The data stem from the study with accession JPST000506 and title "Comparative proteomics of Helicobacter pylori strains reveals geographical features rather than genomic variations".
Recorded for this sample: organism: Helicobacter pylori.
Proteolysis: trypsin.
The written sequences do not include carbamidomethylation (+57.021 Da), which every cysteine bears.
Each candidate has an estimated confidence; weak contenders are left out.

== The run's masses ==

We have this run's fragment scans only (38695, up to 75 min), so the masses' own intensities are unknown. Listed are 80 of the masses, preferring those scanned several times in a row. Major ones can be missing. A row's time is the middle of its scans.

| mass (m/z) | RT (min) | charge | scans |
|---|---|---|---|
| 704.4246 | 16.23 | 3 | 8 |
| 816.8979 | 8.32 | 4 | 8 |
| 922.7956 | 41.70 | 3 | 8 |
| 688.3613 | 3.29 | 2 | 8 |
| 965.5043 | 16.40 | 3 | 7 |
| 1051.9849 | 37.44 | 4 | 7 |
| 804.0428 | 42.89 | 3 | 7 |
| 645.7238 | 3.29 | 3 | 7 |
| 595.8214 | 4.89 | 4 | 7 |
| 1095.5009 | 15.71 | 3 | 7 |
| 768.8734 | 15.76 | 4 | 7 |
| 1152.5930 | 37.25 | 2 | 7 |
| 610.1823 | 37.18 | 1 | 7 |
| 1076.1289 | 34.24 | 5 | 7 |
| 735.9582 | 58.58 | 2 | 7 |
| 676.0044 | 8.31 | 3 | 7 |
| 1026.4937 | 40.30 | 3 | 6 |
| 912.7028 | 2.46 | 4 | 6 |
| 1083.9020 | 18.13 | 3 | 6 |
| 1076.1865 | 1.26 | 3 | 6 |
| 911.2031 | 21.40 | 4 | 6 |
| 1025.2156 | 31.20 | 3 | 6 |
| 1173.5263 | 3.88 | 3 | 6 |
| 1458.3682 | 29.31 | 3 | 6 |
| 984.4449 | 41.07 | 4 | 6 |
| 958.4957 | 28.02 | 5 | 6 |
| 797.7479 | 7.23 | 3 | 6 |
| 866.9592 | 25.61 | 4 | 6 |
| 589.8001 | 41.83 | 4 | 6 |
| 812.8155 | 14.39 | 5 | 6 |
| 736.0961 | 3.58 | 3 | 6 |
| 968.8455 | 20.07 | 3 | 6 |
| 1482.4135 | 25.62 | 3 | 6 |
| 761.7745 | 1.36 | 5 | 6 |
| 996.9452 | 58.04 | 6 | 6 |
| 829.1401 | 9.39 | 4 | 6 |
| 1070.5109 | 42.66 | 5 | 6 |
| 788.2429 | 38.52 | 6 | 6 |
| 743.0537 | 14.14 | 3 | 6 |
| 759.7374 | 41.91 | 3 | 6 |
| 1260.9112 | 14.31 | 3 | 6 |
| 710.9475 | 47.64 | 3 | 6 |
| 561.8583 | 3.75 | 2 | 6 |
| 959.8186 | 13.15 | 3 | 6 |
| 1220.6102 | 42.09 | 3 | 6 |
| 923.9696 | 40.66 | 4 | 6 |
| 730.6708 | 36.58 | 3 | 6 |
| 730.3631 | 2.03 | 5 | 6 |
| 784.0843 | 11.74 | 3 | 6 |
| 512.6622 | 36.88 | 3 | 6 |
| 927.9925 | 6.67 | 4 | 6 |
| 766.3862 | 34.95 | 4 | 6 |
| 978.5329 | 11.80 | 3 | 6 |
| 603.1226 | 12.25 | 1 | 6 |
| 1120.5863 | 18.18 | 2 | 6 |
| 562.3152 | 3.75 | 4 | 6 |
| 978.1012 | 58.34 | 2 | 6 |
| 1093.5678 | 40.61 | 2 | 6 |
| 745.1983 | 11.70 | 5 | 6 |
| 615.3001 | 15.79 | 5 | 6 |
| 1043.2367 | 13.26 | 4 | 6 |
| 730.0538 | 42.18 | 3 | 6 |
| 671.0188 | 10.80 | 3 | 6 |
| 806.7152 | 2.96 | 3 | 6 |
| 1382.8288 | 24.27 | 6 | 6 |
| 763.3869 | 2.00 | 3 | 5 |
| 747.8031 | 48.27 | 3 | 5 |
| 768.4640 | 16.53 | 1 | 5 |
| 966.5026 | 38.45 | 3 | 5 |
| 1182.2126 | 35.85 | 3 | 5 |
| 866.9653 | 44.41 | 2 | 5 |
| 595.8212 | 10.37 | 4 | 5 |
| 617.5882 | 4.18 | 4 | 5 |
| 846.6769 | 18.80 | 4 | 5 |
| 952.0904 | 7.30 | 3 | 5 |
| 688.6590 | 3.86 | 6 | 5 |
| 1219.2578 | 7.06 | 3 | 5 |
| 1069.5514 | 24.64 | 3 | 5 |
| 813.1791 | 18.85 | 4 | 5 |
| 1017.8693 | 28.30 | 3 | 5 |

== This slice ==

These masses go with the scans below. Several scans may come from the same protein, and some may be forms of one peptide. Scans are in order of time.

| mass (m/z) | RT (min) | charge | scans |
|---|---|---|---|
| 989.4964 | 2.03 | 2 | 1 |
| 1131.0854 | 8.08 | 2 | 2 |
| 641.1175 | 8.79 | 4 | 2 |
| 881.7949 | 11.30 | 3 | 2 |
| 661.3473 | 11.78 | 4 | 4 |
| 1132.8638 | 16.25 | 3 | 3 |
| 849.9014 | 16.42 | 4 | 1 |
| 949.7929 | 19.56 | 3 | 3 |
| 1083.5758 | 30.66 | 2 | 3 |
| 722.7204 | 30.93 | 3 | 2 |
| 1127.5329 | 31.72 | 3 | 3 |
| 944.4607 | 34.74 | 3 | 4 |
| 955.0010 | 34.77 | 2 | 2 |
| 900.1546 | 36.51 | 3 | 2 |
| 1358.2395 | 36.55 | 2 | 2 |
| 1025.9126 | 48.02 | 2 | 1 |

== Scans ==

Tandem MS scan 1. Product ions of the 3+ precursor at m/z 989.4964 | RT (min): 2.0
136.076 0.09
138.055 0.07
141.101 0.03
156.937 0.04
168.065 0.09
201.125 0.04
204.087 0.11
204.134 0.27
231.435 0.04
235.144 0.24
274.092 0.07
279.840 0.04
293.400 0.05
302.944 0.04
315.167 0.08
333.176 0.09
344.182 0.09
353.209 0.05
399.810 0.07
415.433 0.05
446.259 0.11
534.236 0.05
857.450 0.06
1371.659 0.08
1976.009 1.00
Top hit: no confident match

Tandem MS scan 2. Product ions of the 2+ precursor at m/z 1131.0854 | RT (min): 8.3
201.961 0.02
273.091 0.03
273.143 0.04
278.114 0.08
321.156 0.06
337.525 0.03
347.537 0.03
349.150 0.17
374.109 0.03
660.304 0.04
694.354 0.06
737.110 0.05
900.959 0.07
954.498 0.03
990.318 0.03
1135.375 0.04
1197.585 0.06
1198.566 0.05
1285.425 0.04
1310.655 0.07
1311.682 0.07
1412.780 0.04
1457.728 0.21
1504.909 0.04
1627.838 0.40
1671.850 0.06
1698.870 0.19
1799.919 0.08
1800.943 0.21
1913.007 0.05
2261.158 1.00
Top hit: YGGAITAGLFLNEFIRDEFK (prob. 0.99)
Identified fragments: y5 694.354; y7 +FI 954.498; y9 +NE 1197.585; y10 +L 1310.655; y11 +F 1457.728; y13 +GL 1627.838; y14 +A 1698.870; y15 +T 1799.919; y16 +I 1913.007; b3 +YGG 278.114; b4 +A 349.150; a4 321.156; parent 2261.158

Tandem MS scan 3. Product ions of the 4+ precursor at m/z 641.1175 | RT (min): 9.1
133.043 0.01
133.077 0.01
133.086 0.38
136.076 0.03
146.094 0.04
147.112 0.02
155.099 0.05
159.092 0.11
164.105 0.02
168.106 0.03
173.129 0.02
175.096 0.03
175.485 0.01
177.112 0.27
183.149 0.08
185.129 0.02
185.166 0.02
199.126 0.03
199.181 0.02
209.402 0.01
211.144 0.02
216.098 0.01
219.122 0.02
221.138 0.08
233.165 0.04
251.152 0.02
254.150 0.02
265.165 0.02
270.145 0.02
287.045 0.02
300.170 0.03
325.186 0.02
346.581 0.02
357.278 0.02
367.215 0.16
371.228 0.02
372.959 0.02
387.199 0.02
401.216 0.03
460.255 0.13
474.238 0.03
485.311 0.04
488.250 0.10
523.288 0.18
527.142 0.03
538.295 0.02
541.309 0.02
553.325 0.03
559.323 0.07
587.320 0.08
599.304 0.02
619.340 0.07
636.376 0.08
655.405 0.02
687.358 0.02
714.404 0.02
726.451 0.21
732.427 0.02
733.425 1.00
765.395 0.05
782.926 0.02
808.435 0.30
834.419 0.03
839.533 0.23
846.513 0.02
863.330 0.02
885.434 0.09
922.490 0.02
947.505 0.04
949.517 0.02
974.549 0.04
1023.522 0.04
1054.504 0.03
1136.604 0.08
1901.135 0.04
Top hit: KGSVILGALLSSLWLTNPLNAHEK (prob. 0.90)
Identified fragments: y1 +K 147.112; y7 808.435; y7^3 270.145; y8 +N 922.490; y9 +T 1023.522; y10 +L 1136.604; b5 485.311; b7 +LG 655.405; b8 +A 726.451; b9 +L 839.533; int. NPL 325.186; int. WLT 401.216; imm. W 159.092
Likely interfering peptide: LFGTQFALSLIPLGGYVK, charge 3, m/z 642.04; its peaks: y5 523.288; y6 636.376; y7 733.425; b7 765.395; y8 846.513

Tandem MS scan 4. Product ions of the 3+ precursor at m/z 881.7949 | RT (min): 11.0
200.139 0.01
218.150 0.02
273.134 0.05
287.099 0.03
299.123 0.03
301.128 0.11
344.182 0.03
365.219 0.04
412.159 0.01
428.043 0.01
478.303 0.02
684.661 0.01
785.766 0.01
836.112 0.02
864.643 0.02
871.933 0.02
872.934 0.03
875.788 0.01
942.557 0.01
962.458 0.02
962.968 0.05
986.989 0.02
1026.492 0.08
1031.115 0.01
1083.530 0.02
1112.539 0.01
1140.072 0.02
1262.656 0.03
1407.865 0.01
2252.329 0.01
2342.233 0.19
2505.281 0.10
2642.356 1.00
Top hit: HYEDLSEKISRVMTYAQLLFAK as its M+1 isotope (prob. 0.90)
Identified fragments: y2 +AK 218.150; y3 +F 365.219; y4 +L 478.303; y20 2342.233; y21 +Y 2505.281; b2 +HY 301.128; b16^2 962.458; b17^2 +Q 1026.492; y2-H2O 200.139; b3-H2O 412.159; a2 273.134; parent-NH3^3 875.788; parent 2642.356; b16^2 isotope 962.968

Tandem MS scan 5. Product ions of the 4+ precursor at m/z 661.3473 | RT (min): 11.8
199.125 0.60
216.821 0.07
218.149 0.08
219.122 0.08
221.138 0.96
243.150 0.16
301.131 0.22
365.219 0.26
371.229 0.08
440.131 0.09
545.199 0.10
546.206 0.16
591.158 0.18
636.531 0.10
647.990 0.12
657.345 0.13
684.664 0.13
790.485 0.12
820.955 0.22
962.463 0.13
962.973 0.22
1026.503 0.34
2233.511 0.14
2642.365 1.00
Top hit: HYEDLSEKISRVMTYAQLLFAK (prob. 0.90)
Identified fragments: y2 +AK 218.149; y3 +F 365.219; y7 790.485; y14^2 820.955; b2 +HY 301.131; b4 +ED 545.199; b16^2 962.463; b17^2 +Q 1026.503; b17^3 684.664; parent 2642.365; int. EKI 371.229; b16^2 isotope 962.973

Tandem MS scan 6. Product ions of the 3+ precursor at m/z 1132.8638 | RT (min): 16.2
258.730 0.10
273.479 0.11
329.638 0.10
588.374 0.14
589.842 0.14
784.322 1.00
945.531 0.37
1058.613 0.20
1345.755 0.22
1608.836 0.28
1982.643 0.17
Top hit: DYDRYAPLSDENTTM[+15.9949]TYSQALEEVLNTLK (prob. 0.60)
Identified fragments: y5 588.374; y8 +EEV 945.531; y9 +L 1058.613; y14 1608.836; b6 784.322

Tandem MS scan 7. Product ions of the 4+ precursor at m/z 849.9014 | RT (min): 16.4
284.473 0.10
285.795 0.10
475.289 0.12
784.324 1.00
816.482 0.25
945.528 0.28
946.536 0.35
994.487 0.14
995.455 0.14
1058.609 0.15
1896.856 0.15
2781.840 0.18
Top hit: DYDRYAPLSDENTTM[+15.9949]TYSQALEEVLNTLK (prob. 0.60)
Identified fragments: y4 475.289; y7 +EVL 816.482; y8 +E 945.528; y9 +L 1058.609; b6 784.324

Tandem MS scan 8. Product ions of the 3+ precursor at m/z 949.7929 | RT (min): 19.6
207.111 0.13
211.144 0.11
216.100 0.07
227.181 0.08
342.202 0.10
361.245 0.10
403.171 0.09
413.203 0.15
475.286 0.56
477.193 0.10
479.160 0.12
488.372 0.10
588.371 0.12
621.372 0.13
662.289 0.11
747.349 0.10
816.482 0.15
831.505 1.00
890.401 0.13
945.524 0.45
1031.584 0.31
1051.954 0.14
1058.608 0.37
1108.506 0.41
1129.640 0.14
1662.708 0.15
Top hit: YAPLSDENTTM[+15.9949]TYSQALEEVLNTLK (prob. 0.90)
Identified fragments: y3 +TLK 361.245; y4 +N 475.286; y5 +L 588.371; y7 +EV 816.482; y8 +E 945.524; y9 +L 1058.608; y10 +A 1129.640; a2 207.111; int. EVL 342.202; int. PLSD 413.203

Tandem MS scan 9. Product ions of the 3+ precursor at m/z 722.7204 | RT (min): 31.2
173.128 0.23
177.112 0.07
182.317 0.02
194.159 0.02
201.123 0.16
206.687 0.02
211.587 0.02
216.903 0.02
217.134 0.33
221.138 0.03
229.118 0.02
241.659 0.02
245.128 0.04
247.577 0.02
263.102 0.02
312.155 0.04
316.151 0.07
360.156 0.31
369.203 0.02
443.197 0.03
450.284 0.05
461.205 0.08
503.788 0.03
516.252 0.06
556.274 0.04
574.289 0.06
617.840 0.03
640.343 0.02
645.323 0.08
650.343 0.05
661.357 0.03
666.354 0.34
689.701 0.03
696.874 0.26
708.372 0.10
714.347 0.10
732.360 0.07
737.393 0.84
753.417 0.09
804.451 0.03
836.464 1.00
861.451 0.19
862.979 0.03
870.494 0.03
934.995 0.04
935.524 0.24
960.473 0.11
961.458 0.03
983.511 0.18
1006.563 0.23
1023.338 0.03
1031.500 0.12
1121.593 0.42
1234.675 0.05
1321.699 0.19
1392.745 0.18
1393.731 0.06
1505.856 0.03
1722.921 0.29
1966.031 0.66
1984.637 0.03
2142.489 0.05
Top hit: VTPFDTLASIDAVVASEFRK (prob. 0.99)
Identified fragments: y3 +FRK 450.284; y5 +SE 666.354; y6 +A 737.393; y6^2 369.203; y7 +V 836.464; y8 +V 935.524; y9 +A 1006.563; y9^2 503.788; y10 +D 1121.593; y11 +I 1234.675; y11^2 617.840; y12 +S 1321.699; y12^2 661.357; y13 +A 1392.745; y13^2 696.874; y14 +L 1505.856; y14^2 753.417; y16^2 +DT 861.451; y17^2 +F 934.995; y18 +P 1966.031; y18^2 983.511; b2 +VT 201.123; y3-NH3^2 217.134; a2 173.128; int. ID 229.118; int. PF 245.128; int. FD 263.102; int. SID 316.151; int. PFD 360.156; int. TPFD 461.205; int. PFDTL 574.289; int. PFDTLA 645.323

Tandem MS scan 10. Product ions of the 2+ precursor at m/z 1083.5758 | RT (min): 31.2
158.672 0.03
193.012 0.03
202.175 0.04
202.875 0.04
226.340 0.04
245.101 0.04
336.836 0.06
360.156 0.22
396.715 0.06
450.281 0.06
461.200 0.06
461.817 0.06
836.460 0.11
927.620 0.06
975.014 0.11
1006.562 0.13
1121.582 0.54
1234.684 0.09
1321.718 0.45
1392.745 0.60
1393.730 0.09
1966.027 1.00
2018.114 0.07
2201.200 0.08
The same neutral mass as scan 9, at another charge and at about the same time. The peaks in common include that scan's y3, y7, y9, y10, y11, y12, y13 and y18.
Top hit: VTPFDTLASIDAVVASEFRK (prob. 0.90)
Identified fragments: y3 +FRK 450.281; y7 836.460; y9 +AV 1006.562; y10 +D 1121.582; y11 +I 1234.684; y12 +S 1321.718; y13 +A 1392.745; y18 1966.027; y18-NH3^2 975.014; int. PFD 360.156; int. TPFD 461.200

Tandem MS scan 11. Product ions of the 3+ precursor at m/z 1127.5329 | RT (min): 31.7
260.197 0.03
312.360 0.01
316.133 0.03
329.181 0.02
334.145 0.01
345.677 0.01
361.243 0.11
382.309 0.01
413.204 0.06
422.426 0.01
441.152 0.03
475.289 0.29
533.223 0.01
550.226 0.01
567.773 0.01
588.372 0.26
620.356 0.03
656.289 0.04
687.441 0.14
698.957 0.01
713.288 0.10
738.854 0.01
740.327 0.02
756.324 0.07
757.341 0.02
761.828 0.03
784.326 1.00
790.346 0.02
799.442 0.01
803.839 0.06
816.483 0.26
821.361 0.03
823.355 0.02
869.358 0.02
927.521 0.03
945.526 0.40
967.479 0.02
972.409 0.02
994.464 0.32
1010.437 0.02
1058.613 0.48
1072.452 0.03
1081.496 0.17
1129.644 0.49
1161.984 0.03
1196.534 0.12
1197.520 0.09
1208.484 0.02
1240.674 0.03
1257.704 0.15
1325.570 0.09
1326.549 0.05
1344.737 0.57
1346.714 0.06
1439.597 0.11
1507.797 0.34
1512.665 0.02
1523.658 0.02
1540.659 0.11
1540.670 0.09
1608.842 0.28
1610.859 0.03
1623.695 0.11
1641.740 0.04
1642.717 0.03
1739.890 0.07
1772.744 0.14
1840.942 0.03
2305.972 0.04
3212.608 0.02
Against scan 8, this peptide measures about 533.22 Da heavier. The peaks in common include scan 8's y3, y4, y5, y7, y8, y9 and y10.
Top hit: DYDRYAPLSDENTTMTYSQALEEVLNTLK (prob. 0.99)
Identified fragments: y2 +LK 260.197; y3 +T 361.243; y4 +N 475.289; y5 +L 588.372; y6 +V 687.441; y7 +E 816.483; y8 +E 945.526; y9 +L 1058.613; y10 +A 1129.644; y11 +Q 1257.704; y12 +S 1344.737; y13 +Y 1507.797; y14 +T 1608.842; y15 +M 1739.890; y16 +T 1840.942; b4 550.226; b5 +Y 713.288; b6 +A 784.326; b8 +PL 994.464; b9 +S 1081.496; b10 +D 1196.534; b11 +E 1325.570; b12 +N 1439.597; b13 +T 1540.659; b14^2 +T 821.361; b15 +M 1772.744; b20^2 1161.984; y8-H2O 927.521; y11-NH3 1240.674; y11-H2O^2 620.356; b13-H2O^2 761.828; b14-H2O 1623.695; b20-NH3 2305.972; a13 1512.665; int. TTM-H2O 316.133; int. LNT 329.181; int. TTM 334.145; int. PLSD 413.204; int. PLSDEN 656.289

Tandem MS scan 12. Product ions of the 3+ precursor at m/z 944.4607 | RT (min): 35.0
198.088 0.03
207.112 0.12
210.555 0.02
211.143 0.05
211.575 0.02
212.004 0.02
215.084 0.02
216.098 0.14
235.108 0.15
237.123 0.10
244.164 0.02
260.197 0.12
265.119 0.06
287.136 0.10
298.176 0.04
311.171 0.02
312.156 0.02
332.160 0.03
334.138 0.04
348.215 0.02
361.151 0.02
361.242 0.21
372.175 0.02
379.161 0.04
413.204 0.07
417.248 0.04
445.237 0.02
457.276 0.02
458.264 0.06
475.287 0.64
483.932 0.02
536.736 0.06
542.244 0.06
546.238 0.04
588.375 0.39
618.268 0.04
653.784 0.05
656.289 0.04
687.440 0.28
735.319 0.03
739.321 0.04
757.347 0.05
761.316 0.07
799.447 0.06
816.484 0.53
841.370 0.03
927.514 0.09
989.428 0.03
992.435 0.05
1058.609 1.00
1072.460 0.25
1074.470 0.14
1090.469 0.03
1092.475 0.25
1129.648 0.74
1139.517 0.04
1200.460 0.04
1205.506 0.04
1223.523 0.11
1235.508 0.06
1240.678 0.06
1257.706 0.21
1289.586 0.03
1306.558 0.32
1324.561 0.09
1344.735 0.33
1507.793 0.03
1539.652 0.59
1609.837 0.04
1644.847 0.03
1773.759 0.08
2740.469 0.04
Against scan 8, this peptide measures about 16.00 Da lighter. Shared peaks include that scan's y3, y4, y5, y7, y9 and y10.
Top hit: YAPLSDENTTMTYSQALEEVLNTLK (prob. 0.99)
Identified fragments: y2 +LK 260.197; y3 +T 361.242; y4 +N 475.287; y5 +L 588.375; y6 +V 687.440; y7 +E 816.484; y9 +LE 1058.609; y10 +A 1129.648; y11 +Q 1257.706; y12 +S 1344.735; y13 +Y 1507.793; b2 +YA 235.108; b3 +P 332.160; b4 +L 445.237; b10 1092.475; b11 +M 1223.523; b12 +T 1324.561; b16 1773.759; y4-H2O 457.276; y4-NH3 458.264; y7-NH3 799.447; y8-H2O 927.514; y11-NH3 1240.678; b10-H2O 1074.470; b11-H2O 1205.506; b12-H2O 1306.558; a2 207.112; a4 417.248; int. NT-H2O 198.088; int. PL 211.143; int. NT 216.098; int. TY-CO 237.123; int. TY 265.119; int. SQA 287.136; int. PLS 298.176; int. YSQ-H2O 361.151; int. LEE 372.175; int. YSQ 379.161; int. PLSD 413.204; int. PLSDE 542.244; int. PLSDEN 656.289

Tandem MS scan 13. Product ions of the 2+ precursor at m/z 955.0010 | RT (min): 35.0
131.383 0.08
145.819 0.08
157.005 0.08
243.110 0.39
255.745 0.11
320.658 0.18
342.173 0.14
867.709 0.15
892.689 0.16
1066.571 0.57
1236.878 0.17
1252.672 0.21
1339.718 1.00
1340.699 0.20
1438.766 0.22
Top hit: NLNEVSSVINDTISYLK (prob. 0.90)
Identified fragments: y9 1066.571; y11 +SV 1252.672; y12 +S 1339.718; y13 +V 1438.766; b3 +NLN 342.173

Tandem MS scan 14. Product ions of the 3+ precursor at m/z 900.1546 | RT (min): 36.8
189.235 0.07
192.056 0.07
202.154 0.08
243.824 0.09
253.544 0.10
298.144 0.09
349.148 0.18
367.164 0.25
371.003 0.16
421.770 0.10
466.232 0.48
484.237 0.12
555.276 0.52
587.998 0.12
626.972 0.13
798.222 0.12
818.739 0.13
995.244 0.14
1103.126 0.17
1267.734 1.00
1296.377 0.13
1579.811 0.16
Top hit: [-17.0265]-QVSSVALNPFELYPQSLINLNIQK (prob. 0.60)
Identified fragments: y11 1267.734; b3 +[-17.0265]-QVS 298.144; b5 +SV 484.237; b6 +A 555.276; b4-H2O 367.164; b5-H2O 466.232

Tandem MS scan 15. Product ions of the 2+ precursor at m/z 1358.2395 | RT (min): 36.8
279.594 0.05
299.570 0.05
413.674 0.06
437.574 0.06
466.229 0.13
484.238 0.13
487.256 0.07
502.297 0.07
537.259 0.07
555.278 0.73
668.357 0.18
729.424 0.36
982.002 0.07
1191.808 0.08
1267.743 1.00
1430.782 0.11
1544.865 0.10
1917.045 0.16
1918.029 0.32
Top hit: QVSSVALNPFELYPQSLINLNIQK (prob. 0.60)
Identified fragments: y4 502.297; y6 +NL 729.424; y11 1267.743; y16 1917.045; b5-NH3 484.238; b6-NH3 555.278; b7-NH3 668.357; int. PFEL 487.256

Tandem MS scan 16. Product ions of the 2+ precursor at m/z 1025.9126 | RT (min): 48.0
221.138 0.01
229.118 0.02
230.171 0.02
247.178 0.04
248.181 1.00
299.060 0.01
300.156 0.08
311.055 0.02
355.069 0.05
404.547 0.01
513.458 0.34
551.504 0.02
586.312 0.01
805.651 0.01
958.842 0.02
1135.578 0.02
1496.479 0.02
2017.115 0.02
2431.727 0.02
Top hit: not identified

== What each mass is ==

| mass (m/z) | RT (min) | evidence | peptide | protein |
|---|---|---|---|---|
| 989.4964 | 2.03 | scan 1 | unassigned | - |
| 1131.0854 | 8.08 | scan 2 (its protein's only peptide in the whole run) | YGGAITAGLFLNEFIRDEFK | pepA (rests on one peptide) |
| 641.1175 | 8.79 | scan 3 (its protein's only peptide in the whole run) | KGSVILGALLSSLWLTNPLNAHEK | Outer membrane protein (A0AB36KDL6) (rests on one peptide) |
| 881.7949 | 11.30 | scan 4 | HYEDLSEKISRVMTYAQLLFAK as its M+1 isotope | M3 family oligoendopeptidase (A0A7K1NZH6) |
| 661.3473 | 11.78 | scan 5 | HYEDLSEKISRVMTYAQLLFAK | M3 family oligoendopeptidase (A0A7K1NZH6) |
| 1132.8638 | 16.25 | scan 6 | DYDRYAPLSDENTTM[+15.9949]TYSQALEEVLNTLK (uncertain) | a variant or close relative of M3 family oligoendopeptidase (A0A7K1NZH6), if the peptide is right |
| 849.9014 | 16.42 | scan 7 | DYDRYAPLSDENTTM[+15.9949]TYSQALEEVLNTLK (uncertain) | a variant or close relative of M3 family oligoendopeptidase (A0A7K1NZH6), if the peptide is right |
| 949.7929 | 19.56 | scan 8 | YAPLSDENTTM[+15.9949]TYSQALEEVLNTLK | a variant or close relative of M3 family oligoendopeptidase (A0A7K1NZH6) |
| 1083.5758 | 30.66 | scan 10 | VTPFDTLASIDAVVASEFRK | a variant or close relative of COG3014 family protein (A0AAE7PKV9) |
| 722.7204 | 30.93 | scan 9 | VTPFDTLASIDAVVASEFRK | a variant or close relative of COG3014 family protein (A0AAE7PKV9) |
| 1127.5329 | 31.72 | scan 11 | DYDRYAPLSDENTTMTYSQALEEVLNTLK | a variant or close relative of M3 family oligoendopeptidase (A0A7K1NZH6) |
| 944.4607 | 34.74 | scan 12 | YAPLSDENTTMTYSQALEEVLNTLK | a variant or close relative of M3 family oligoendopeptidase (A0A7K1NZH6) |
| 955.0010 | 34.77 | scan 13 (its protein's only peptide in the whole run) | NLNEVSSVINDTISYLK | Outer membrane protein (A0AB74KM83) (rests on one peptide) |
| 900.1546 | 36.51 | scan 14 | [-17.0265]-QVSSVALNPFELYPQSLINLNIQK (uncertain) | a variant or close relative of Phosphoglucosamine mutase (A0A438XPM6), if the peptide is right |
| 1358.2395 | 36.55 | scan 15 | QVSSVALNPFELYPQSLINLNIQK (uncertain) | a variant or close relative of Phosphoglucosamine mutase (A0A438XPM6), if the peptide is right |
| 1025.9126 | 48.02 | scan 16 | unassigned | - |

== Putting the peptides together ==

- Scans 4, 5, 8, 11 and 12: 3 peptides of M3 family oligoendopeptidase (F7218_01730, A0A7K1NZH6) or of its close relatives. Scans 6 and 7 may belong here too.